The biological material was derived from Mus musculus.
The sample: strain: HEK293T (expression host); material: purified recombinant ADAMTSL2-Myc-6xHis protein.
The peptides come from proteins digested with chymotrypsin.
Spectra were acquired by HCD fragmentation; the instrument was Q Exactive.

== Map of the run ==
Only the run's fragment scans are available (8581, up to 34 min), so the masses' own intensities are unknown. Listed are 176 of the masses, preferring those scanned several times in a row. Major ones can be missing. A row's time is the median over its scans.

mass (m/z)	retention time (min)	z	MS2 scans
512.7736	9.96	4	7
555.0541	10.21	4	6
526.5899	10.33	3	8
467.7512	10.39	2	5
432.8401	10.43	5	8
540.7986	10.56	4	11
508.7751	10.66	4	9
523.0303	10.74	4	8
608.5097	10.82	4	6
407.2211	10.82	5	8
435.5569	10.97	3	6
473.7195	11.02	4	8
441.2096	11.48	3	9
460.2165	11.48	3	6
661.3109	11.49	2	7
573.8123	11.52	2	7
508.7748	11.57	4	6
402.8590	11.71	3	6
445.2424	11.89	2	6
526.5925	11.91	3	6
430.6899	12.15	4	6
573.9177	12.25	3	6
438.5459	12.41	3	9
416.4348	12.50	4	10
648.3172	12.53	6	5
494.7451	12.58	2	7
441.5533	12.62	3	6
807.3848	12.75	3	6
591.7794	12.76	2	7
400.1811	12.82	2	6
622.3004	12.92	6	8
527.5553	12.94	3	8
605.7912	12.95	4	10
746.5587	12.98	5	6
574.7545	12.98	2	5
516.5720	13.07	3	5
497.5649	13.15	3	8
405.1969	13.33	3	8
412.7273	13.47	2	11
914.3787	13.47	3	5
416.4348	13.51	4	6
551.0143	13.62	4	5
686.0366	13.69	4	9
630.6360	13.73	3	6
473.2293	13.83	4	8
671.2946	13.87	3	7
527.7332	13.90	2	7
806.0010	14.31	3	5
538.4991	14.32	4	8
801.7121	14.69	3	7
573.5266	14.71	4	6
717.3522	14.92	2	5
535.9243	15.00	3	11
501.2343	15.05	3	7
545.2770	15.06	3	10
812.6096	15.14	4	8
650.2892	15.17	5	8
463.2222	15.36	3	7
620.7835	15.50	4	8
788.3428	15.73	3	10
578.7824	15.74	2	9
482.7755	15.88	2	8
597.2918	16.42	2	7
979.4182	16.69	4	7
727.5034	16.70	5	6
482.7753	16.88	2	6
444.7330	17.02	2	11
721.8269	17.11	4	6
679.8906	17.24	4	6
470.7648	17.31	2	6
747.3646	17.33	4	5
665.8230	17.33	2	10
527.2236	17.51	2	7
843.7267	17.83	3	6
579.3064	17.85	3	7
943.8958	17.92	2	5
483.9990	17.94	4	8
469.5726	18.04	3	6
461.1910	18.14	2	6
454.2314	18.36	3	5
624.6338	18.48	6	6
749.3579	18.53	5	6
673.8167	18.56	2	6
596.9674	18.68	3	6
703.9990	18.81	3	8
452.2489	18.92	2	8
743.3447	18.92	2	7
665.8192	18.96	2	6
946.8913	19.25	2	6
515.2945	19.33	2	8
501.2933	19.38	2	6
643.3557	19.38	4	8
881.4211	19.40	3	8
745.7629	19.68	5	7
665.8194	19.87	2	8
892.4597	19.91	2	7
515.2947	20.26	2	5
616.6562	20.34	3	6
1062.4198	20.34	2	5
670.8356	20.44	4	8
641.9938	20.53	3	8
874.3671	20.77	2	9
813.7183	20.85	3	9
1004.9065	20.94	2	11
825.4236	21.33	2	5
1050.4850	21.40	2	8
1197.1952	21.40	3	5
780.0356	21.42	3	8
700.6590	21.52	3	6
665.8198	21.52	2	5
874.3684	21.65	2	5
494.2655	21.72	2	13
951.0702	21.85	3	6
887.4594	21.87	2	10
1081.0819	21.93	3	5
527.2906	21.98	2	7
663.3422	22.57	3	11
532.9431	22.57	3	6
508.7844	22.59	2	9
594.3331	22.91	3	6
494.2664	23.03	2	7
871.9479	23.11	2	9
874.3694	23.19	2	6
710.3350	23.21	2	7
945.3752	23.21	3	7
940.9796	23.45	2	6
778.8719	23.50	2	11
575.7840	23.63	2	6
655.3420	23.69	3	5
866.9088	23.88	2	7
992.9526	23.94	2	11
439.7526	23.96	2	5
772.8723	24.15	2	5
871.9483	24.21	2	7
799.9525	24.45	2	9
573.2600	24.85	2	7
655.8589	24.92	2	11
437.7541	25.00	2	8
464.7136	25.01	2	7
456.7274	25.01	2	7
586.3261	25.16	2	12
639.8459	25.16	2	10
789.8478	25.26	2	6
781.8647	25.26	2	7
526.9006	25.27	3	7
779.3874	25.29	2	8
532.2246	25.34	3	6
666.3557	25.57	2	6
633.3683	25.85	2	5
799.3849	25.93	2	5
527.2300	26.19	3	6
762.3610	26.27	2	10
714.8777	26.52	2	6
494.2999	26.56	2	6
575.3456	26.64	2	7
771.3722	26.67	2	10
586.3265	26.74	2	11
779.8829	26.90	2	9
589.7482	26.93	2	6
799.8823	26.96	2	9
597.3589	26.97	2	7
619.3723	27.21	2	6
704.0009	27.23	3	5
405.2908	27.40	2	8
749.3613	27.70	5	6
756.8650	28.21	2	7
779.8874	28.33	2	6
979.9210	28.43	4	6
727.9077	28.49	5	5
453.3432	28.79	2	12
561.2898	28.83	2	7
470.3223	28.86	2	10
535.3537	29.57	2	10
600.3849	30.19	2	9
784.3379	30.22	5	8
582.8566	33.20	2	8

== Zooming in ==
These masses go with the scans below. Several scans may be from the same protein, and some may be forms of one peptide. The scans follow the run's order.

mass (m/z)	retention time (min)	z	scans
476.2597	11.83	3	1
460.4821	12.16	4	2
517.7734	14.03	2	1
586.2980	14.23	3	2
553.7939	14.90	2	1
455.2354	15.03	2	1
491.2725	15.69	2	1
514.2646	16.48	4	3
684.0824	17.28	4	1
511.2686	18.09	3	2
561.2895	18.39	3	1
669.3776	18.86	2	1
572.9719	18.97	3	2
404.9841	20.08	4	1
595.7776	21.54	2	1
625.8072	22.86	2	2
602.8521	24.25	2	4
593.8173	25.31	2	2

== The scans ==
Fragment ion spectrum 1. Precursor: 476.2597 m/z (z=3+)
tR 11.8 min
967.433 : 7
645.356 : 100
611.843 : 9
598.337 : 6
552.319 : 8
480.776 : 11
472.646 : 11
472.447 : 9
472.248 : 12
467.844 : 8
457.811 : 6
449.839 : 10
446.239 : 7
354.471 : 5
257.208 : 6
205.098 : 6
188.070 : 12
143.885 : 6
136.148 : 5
Interpretation: HPARKVRDVYW (confidence 90%)
Peak annotations: 645.356 y(10)^2, 480.776 b(8)^2, 611.843 b(10)^2, 552.319 y(8)-H2O^2, 205.098 y(1)

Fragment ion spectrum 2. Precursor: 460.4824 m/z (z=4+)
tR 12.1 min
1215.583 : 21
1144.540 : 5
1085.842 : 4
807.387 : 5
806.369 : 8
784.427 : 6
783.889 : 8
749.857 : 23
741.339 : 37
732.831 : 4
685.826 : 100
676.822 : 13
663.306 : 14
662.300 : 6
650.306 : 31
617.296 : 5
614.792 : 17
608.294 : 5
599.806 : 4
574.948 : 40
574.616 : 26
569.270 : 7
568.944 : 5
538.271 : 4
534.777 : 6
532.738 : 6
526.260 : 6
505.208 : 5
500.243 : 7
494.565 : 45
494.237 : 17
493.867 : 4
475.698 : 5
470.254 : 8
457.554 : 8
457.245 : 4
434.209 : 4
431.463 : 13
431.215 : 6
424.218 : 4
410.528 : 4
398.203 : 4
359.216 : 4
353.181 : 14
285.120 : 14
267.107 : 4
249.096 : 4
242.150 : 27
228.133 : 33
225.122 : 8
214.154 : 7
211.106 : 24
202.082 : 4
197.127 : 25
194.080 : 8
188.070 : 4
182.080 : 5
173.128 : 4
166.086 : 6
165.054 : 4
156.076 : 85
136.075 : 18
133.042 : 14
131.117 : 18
Interpretation: VQLQAAC[Carbamidomethyl]EKREQLEH (confidence 99%)
Peak annotations: 685.826 y(11)^2, 156.076 y(1), 741.339 y(12)-NH3^2, 228.133 b(2), 650.306 y(10)^2, 242.150 internal QL, 211.106 b(2)-NH3, 749.857 y(12)^2, 614.792 y(9)^2, 133.042 immonium C(cam), 285.120 y(2), 676.822 y(11)-H2O^2, 470.254 y(7)^2, 457.554 y(11)^3, 500.243 y(12)^3, 214.154 internal QL-CO, 526.260 y(4), 534.777 y(8)^2, 398.203 y(3), 267.107 y(2)-H2O

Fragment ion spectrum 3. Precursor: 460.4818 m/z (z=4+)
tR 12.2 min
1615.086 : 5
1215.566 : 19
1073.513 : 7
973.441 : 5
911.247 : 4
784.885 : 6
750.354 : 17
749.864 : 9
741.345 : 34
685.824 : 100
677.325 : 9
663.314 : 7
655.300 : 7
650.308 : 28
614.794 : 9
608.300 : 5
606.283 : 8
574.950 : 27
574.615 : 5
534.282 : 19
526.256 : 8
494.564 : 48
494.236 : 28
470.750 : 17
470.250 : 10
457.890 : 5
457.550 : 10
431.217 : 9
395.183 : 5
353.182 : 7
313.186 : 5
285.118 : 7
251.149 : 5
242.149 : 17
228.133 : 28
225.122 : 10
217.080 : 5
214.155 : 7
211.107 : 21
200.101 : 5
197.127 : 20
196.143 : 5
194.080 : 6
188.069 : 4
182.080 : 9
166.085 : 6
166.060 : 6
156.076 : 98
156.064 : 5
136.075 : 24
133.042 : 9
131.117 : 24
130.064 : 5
The same precursor as scan 2 and at about the same time. Shared peaks include that scan's y(2), y(4), y(7)^2, y(9)^2, y(10)^2, y(11)^2, y(11)^3 and y(12)^2.
Interpretation: VQLQAAC[Carbamidomethyl]EKREQLEH (confidence 99%)
Peak annotations: 685.824 y(11)^2, 156.076 y(1), 741.345 y(12)-NH3^2, 228.133 b(2), 650.308 y(10)^2, 211.107 b(2)-NH3, 242.149 internal QL, 470.250 y(7)^2, 457.550 y(11)^3, 677.325 y(11)-NH3^2, 749.864 y(12)^2, 133.042 immonium C(cam), 614.794 y(9)^2, 606.283 y(9)-NH3^2, 526.256 y(4), 214.155 internal QL-CO, 285.118 y(2), 655.300 y(5), 313.186 internal LQA, 200.101 internal QA

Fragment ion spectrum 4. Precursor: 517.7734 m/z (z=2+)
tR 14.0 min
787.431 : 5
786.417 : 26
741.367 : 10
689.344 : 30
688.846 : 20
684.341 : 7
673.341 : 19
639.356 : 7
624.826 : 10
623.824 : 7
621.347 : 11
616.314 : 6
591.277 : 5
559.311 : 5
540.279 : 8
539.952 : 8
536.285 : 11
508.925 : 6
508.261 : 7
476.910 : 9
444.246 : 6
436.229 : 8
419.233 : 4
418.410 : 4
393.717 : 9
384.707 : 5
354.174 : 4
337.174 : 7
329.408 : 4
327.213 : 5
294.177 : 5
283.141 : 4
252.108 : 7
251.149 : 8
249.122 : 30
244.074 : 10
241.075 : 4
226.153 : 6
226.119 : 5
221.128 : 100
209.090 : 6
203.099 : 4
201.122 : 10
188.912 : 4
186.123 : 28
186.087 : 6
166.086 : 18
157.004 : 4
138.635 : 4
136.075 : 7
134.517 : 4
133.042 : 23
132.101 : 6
Interpretation: TFLHNAGKF (confidence 99%)
Peak annotations: 221.128 a(2), 249.122 b(2), 186.123 internal GK, 786.417 y(7), 673.341 y(6), 166.086 y(1), 536.285 y(5), 741.367 b(7), 393.717 y(7)^2, 251.149 internal LH, 436.229 internal LHNA, 252.108 internal HN, 337.174 y(6)^2, 684.341 b(6), 186.087 internal NA, 294.177 y(2)

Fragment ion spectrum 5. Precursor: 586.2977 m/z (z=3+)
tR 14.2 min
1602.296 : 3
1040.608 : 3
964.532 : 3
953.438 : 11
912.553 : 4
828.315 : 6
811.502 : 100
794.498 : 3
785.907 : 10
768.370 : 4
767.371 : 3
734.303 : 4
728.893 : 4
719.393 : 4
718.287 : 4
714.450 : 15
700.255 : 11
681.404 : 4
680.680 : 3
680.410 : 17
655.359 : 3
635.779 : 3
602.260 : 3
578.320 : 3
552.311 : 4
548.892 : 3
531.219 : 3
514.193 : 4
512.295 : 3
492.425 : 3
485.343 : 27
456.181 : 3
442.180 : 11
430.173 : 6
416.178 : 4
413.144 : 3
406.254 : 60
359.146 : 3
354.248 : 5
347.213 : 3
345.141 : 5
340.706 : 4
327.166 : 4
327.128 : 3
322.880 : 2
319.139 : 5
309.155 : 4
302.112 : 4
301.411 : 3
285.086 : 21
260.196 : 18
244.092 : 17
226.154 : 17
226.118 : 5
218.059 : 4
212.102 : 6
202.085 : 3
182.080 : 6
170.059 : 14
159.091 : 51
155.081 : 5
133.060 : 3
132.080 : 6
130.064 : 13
Interpretation: WDQTADQTPGATPKKL (confidence 99%)
Peak annotations: 811.502 y(8), 406.254 y(8)^2, 159.091 immonium W, 485.343 y(4), 260.196 y(2), 226.154 internal PK, 244.092 internal DQ, 714.450 y(7), 700.255 b(6)-NH3, 785.907 y(15)^2, 828.315 b(7)-NH3, 430.173 b(3), 354.248 internal PKK, 155.081 internal PG, 226.118 internal PGA, 345.141 internal DQT, 912.553 y(9), 327.166 internal QTP, 416.178 internal DQTA, 309.155 internal QTP-H2O, 302.112 b(2), 514.193 b(4)-NH3, 719.393 y(14)-H2O^2, 552.311 internal PGATPK, 531.219 b(4), 413.144 b(3)-NH3, 1040.608 y(10), 512.295 y(10)-NH3^2, 578.320 y(11)^2, 602.260 b(5), 655.359 y(13)-H2O^2, 327.128 internal DQT-H2O

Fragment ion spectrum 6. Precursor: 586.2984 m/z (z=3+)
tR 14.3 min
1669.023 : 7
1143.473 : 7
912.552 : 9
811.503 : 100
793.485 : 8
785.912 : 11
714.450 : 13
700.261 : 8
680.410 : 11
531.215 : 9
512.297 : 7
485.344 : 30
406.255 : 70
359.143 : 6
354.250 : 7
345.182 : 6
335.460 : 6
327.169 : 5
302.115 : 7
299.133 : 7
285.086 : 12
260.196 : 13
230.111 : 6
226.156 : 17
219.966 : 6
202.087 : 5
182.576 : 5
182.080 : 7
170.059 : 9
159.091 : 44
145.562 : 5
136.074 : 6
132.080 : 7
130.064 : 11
Same precursor as scan 5 and at about the same time. The peaks in common include that scan's b(4), y(2), y(4), y(7), y(8), y(8)^2, y(9) and y(15)^2.
Interpretation: WDQTADQTPGATPKKL (confidence 99%)
Peak annotations: 811.503 y(8), 406.255 y(8)^2, 159.091 immonium W, 485.344 y(4), 226.156 internal PK, 260.196 y(2), 714.450 y(7), 785.912 y(15)^2, 912.552 y(9), 531.215 b(4), 700.261 b(6)-NH3, 793.485 y(8)-H2O, 512.297 y(10)-NH3^2, 302.115 b(2), 354.250 internal PKK, 230.111 internal QT

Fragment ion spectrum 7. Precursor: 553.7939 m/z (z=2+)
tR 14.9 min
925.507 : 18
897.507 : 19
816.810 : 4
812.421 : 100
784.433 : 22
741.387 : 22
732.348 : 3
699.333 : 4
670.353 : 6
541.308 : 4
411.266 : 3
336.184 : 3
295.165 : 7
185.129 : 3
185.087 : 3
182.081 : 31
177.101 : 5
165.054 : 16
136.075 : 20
Interpretation: IAREAEAAIY (confidence 99%)
Peak annotations: 812.421 b(8), 182.081 y(1), 741.387 b(7), 784.433 a(8), 136.075 immonium Y, 897.507 a(9), 925.507 b(9), 295.165 y(2), 670.353 b(6), 541.308 b(5), 185.129 b(2)

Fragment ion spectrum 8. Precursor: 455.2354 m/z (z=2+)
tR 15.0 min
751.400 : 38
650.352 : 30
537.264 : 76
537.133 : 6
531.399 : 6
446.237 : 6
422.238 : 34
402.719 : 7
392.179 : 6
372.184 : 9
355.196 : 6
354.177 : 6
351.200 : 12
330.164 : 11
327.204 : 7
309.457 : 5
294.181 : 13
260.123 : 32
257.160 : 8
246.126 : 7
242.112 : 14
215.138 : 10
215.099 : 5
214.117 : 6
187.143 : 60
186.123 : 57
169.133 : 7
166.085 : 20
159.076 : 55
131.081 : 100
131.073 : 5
Interpretation: SATLDAGKF (confidence 99%)
Peak annotations: 131.081 a(2), 537.264 y(5), 187.143 internal TL-CO, 186.123 internal GK, 159.076 b(2), 751.400 y(7), 422.238 y(4), 260.123 b(3), 650.352 y(6), 166.085 y(1), 242.112 b(3)-H2O, 294.181 y(2), 351.200 y(3), 330.164 internal TLD, 215.138 internal TL, 372.184 internal DAGK, 257.160 internal AGK, 402.719 y(8)-H2O^2, 355.196 b(4)-H2O, 446.237 precursor-H2O^2

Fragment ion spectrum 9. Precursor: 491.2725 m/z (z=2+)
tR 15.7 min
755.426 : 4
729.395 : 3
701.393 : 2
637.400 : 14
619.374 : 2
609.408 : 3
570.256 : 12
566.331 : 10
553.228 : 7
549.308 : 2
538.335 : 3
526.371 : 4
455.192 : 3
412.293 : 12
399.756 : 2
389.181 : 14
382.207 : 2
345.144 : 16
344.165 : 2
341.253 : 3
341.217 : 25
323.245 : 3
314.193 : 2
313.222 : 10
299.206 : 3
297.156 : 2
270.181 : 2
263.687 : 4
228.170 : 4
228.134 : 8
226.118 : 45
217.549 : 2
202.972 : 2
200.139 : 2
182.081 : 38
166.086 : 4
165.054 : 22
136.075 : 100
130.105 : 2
Interpretation: VKIAPQYY (confidence 99%)
Peak annotations: 136.075 immonium Y, 226.118 internal PQ, 182.081 y(1), 345.144 y(2), 389.181 internal PQY, 637.400 b(6), 570.256 y(4), 412.293 b(4), 313.222 internal KIA, 553.228 y(4)-NH3, 228.170 b(2), 609.408 a(6), 323.245 b(3)-H2O, 455.192 y(3)-H2O, 341.253 b(3), 297.156 internal APQ

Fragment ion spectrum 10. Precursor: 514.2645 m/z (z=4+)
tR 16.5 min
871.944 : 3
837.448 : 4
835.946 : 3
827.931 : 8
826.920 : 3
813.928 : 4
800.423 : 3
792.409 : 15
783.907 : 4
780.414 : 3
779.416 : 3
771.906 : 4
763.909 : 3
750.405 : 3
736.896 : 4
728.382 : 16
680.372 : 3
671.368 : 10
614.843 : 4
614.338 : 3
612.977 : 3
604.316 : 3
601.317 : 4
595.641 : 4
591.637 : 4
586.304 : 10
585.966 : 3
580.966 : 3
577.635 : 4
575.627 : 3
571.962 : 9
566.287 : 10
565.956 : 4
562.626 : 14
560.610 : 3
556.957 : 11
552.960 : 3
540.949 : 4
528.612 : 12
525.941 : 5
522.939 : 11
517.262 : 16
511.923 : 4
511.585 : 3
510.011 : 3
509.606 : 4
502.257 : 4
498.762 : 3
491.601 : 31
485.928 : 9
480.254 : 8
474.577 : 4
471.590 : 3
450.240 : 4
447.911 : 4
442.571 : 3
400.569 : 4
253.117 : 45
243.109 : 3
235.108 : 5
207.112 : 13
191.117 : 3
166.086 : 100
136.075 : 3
Interpretation: SREREQIKSLNNQFASF (confidence 99%)
Peak annotations: 166.086 y(1), 253.117 y(2), 728.382 b(12)^2, 792.409 b(13)^2, 528.612 b(13)^3, 671.368 b(11)^2, 485.928 b(12)^3, 235.108 y(2)-H2O, 450.240 b(7)^2, 447.911 b(11)^3, 783.907 b(13)-NH3^2, 601.317 b(15)^3, 577.635 b(14)^3, 604.316 y(15)^3, 243.109 internal NQ, 510.011 precursor-NH3^4, 614.338 b(10)^2

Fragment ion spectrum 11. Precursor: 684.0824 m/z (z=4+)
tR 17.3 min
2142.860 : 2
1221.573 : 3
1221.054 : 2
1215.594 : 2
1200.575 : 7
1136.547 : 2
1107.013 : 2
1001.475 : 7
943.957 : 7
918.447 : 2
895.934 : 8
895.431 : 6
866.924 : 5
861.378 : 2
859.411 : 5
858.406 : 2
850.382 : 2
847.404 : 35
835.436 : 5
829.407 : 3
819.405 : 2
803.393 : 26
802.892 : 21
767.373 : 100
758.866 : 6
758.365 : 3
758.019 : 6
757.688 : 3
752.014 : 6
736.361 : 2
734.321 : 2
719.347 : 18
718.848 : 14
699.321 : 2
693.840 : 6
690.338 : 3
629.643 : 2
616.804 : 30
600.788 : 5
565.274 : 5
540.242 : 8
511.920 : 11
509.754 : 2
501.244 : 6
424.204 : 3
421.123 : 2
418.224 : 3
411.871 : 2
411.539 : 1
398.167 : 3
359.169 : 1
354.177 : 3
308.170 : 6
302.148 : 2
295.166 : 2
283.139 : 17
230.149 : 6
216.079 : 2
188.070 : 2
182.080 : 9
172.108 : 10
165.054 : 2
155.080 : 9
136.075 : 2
Interpretation: IGHPQGEQPGQAPGFPGGADDRIREF (confidence 90%)
Peak annotations: 767.373 y(14)^2, 847.404 b(8), 616.804 y(11)^2, 803.393 y(15)^2+i, 802.892 y(15)^2, 719.347 b(7), 283.139 internal PQG, 718.848 y(13)^2, 511.920 y(14)^3, 155.080 internal PG, 540.242 internal PQGEQ, 895.934 y(17)^2+i, 1200.575 b(12), 1001.475 b(10), 943.957 y(18)^2, 758.866 y(14)-NH3^2, 895.431 y(17)^2, 501.244 b(10)^2, 308.170 b(3), 565.274 b(11)^2, 866.924 y(16)^2, 835.436 y(6), 600.788 b(12)^2, 354.177 internal PGQA, 758.365 y(14)-H2O^2, 398.167 internal PGGAD, 418.224 y(6)^2, 424.204 b(8)^2, 690.338 y(12)^2, 858.406 y(16)-NH3^2, 302.148 internal PGF, 819.405 b(17)-H2O^2, 629.643 y(18)^3, 411.871 y(11)^3+i, 359.169 internal GFPG, 411.539 y(11)^3

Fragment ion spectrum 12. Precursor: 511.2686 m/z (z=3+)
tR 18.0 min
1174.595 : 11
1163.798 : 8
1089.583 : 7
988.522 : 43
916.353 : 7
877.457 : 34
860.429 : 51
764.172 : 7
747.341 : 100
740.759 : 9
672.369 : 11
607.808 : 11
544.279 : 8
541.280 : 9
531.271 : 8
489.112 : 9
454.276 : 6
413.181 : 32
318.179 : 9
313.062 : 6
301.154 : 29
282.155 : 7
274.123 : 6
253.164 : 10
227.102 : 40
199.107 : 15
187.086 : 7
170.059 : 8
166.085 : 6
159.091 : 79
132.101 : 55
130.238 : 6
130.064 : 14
Interpretation: IRTC[Carbamidomethyl]TDIKPEWL (confidence 99%)
Peak annotations: 747.341 b(6), 159.091 immonium W, 132.101 y(1), 860.429 b(7), 988.522 b(8), 227.102 internal PE, 413.181 internal PEW, 199.107 internal PE-CO, 607.808 b(10)^2, 672.369 y(5), 253.164 b(2)-NH3, 318.179 y(2), 544.279 y(4), 531.271 b(4)

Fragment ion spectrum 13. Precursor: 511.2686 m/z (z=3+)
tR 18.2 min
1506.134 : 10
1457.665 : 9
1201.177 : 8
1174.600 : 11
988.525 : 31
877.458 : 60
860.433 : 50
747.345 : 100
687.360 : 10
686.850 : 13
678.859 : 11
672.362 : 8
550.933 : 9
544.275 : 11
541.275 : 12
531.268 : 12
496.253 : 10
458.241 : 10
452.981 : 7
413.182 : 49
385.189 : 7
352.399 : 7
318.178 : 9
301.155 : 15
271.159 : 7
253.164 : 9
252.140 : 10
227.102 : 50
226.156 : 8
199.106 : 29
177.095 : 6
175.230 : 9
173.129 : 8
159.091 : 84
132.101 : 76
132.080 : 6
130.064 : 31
The same precursor as scan 12 and at about the same time. The peaks in common include that scan's b(4), b(6), b(7), b(8), y(1), y(2), y(4) and y(5).
Interpretation: IRTC[Carbamidomethyl]TDIKPEWL (confidence 99%)
Peak annotations: 747.345 b(6), 159.091 immonium W, 132.101 y(1), 860.433 b(7), 227.102 internal PE, 413.182 internal PEW, 988.525 b(8), 199.106 internal PE-CO, 541.275 internal KPEW, 531.268 b(4), 544.275 y(4), 253.164 b(2)-NH3, 318.178 y(2), 672.362 y(5), 226.156 internal KP

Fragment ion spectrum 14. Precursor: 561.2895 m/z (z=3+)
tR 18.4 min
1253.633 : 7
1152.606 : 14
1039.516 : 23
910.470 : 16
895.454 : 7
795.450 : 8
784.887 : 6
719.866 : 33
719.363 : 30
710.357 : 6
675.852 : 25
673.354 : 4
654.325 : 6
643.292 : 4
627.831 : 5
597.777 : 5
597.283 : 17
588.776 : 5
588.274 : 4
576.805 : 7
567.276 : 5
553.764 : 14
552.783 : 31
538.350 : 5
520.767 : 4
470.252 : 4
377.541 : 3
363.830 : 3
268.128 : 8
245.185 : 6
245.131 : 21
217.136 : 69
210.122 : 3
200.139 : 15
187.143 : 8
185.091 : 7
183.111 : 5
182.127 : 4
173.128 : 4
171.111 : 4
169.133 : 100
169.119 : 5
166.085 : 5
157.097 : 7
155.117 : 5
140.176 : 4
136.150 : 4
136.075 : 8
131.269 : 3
Interpretation: LMSPTLEDQERHLL (confidence 99%)
Peak annotations: 217.136 a(2), 719.866 y(12)^2+i, 719.363 y(12)^2, 675.852 y(11)^2, 1039.516 y(8), 245.131 b(2), 910.470 y(7), 1152.606 y(9), 795.450 y(6), 1253.633 y(10), 576.805 y(9)^2, 157.097 internal SP-CO, 185.091 internal SP, 784.887 y(13)^2, 710.357 y(12)-H2O^2, 245.185 y(2), 538.350 y(4)

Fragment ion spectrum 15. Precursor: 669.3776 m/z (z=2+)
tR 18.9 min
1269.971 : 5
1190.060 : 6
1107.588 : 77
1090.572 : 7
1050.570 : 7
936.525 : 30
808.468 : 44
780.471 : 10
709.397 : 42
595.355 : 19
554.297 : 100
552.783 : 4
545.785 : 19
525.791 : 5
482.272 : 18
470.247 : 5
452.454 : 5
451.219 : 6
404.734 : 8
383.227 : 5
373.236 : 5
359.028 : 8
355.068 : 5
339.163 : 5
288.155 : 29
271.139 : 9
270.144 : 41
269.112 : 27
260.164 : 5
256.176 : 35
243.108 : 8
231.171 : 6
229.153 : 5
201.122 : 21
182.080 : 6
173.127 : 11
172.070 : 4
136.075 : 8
Interpretation: RVPELNVQNGVL (confidence 99%)
Peak annotations: 554.297 b(10)^2, 1107.588 b(10), 808.468 b(7), 709.397 b(6), 256.176 b(2), 936.525 b(8), 595.355 b(5), 545.785 b(10)-NH3^2, 482.272 b(4), 780.471 a(7), 271.139 internal NGV, 243.108 internal QN, 404.734 b(7)^2, 1050.570 b(9), 1090.572 b(10)-NH3, 231.171 y(2), 525.791 b(9)^2, 172.070 internal NG

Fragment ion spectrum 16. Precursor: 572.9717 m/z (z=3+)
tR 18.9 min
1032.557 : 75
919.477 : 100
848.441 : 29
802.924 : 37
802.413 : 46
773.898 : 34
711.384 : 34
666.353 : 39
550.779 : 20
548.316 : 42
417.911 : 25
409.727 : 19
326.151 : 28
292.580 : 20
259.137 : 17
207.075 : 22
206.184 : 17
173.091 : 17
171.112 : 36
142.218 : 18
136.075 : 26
Interpretation: IGSQDALIAHYPRIY (confidence 99%)
Peak annotations: 919.477 y(7), 1032.557 y(8), 802.413 y(14)^2, 548.316 y(4), 666.353 y(11)^2, 171.112 b(2), 711.384 y(5), 773.898 y(13)^2, 848.441 y(6), 136.075 immonium Y

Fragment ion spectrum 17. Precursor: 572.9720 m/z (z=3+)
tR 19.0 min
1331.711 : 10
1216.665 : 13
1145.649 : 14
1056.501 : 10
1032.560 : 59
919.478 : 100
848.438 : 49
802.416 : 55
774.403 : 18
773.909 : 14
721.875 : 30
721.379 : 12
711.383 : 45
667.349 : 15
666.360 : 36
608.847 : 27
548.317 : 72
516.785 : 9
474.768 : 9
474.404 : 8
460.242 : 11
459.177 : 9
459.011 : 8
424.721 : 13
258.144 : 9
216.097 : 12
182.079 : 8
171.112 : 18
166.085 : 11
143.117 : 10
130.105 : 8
The same precursor as scan 16 and at about the same time. Recurring here: scan 16's y(4), y(5), y(6), y(7), y(8), y(11)^2, y(13)^2 and y(14)^2.
Interpretation: IGSQDALIAHYPRIY (confidence 99%)
Peak annotations: 919.478 y(7), 548.317 y(4), 1032.560 y(8), 802.416 y(14)^2, 848.438 y(6), 711.383 y(5), 666.360 y(11)^2, 721.875 y(12)-NH3^2, 608.847 y(10)^2, 171.112 b(2), 667.349 b(7)-H2O, 1145.649 y(9), 773.909 y(13)^2, 1216.665 y(10), 424.721 y(6)^2, 216.097 internal SQ, 721.379 y(12)-H2O^2, 460.242 y(7)^2, 1331.711 y(11), 143.117 a(2), 516.785 y(8)^2, 258.144 b(3), 182.079 y(1)

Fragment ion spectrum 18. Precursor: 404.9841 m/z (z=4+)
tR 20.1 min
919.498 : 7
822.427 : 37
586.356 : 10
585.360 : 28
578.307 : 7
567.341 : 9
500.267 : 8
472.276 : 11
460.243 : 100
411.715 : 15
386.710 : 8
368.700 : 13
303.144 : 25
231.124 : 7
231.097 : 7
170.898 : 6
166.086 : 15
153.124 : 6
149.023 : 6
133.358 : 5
Interpretation: IKTEILPPFFKHF (confidence 99%)
Peak annotations: 460.243 y(7)^2, 822.427 y(6), 585.360 b(5), 303.144 y(2), 166.086 y(1), 411.715 y(6)^2, 472.276 b(4), 578.307 y(4), 231.097 internal TE

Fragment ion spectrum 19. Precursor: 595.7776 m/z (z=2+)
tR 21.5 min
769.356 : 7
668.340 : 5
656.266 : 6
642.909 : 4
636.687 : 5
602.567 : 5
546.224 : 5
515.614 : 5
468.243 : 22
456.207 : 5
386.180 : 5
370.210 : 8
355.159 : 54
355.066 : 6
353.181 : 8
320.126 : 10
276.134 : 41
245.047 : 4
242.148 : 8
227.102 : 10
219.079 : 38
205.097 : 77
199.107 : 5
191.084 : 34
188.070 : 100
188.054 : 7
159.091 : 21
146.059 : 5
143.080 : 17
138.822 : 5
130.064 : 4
Interpretation: SMTPEQLQAW (confidence 99%)
Peak annotations: 205.097 y(1), 355.159 internal PEQ, 276.134 y(2), 219.079 b(2), 191.084 a(2), 468.243 internal PEQL, 159.091 immonium W, 320.126 b(3), 227.102 internal PE, 370.210 internal QLQ, 242.148 internal QL, 769.356 b(7)-H2O, 656.266 b(6)-H2O, 456.207 internal TPEQ, 386.180 y(3)-H2O, 199.107 internal TP, 546.224 b(5)

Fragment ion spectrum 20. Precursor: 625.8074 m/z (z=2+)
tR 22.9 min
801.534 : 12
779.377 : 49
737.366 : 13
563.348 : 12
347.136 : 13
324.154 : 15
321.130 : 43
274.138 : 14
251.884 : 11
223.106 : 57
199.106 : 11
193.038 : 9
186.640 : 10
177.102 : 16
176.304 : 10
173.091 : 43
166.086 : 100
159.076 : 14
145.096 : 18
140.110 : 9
Interpretation: TATPTPLGGMTGF (confidence 99%)
Peak annotations: 166.086 y(1), 223.106 y(2), 779.377 y(8), 173.091 b(2), 145.096 a(2), 324.154 y(3), 159.076 internal TG, 274.138 b(3), 347.136 internal GGMT, 199.106 internal TP

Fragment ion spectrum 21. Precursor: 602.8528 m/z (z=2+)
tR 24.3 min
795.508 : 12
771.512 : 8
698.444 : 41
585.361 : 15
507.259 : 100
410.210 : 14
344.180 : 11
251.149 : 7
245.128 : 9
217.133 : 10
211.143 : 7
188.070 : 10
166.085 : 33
Against scan 18, this peptide measures about 412.22 Da lighter. Recurring here: scan 18's b(5) and y(1). Moved by the same mass: that scan's y(6) to 410.210 (y(3) here).
Interpretation: IKTEILPPFF (confidence 90%)
Peak annotations: 507.259 y(4), 698.444 b(6), 166.085 y(1), 585.361 b(5), 410.210 y(3), 795.508 b(7), 344.180 internal TEI, 217.133 internal PF-CO, 245.128 internal PF, 211.143 internal LP

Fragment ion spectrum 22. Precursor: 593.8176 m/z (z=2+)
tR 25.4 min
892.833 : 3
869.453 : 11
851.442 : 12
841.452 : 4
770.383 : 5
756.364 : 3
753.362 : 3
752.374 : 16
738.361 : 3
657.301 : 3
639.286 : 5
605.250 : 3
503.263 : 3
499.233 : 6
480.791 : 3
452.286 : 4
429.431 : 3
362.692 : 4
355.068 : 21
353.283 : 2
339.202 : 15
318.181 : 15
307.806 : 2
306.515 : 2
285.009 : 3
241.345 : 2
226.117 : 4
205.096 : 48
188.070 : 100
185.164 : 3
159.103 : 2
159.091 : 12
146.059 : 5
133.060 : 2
Interpretation: LPQIC[Carbamidomethyl]GTVLW (confidence 99%)
Peak annotations: 205.096 y(1), 752.374 b(7)-H2O, 318.181 y(2), 339.202 b(3), 851.442 b(8)-H2O, 159.091 immonium W, 869.453 b(8), 499.233 internal PQIC[Carbamidomethyl], 770.383 b(7), 452.286 b(4), 226.117 internal PQ, 657.301 internal PQIC[Carbamidomethyl]GT, 753.362 b(7)-NH3

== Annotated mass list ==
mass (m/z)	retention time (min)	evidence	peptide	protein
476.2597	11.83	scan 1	HPARKVRDVYW	Sf3b1
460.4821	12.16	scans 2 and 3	VQLQAAC[Carbamidomethyl]EKREQLEH	-
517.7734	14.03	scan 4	TFLHNAGKF	-
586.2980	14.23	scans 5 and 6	WDQTADQTPGATPKKL	Sf3b1
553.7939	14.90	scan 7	IAREAEAAIY	Pkm
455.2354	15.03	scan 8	SATLDAGKF	Dhx15
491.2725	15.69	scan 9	VKIAPQYY	Dhx15
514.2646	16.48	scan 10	SREREQIKSLNNQFASF	-
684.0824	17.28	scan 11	IGHPQGEQPGQAPGFPGGADDRIREF	-
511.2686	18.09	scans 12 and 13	IRTC[Carbamidomethyl]TDIKPEWL	Dhx15
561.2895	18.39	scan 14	LMSPTLEDQERHLL	Sf3b1
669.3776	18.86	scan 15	RVPELNVQNGVL	Sf3b1
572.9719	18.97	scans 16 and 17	IGSQDALIAHYPRIY	Sf3b1
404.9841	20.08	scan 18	IKTEILPPFFKHF	Sf3b1
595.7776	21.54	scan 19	SMTPEQLQAW	Sf3b1
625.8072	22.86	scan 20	TATPTPLGGMTGF	Sf3b1
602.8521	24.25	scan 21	IKTEILPPFF	Sf3b1
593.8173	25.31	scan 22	LPQIC[Carbamidomethyl]GTVLW	Sf3b1

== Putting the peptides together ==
- Scans 1, 5, 6, 14, 15, 16, 17, 18, 19, 20, 21 and 22: 10 peptides of Splicing factor 3B subunit 1 (Sf3b1, Q99NB9). These scans cover residues 200-215, 377-386, 432-444, 539-552, 806-818, 929-938, 1137-1148, 1256-1266 and 1274-1288 of its 1304 residues.
- Scans 8, 9, 12 and 13: 3 peptides of ATP-dependent RNA helicase DHX15 (Dhx15, O35286). These scans cover residues 292-300 and 747-766 of its 795 residues.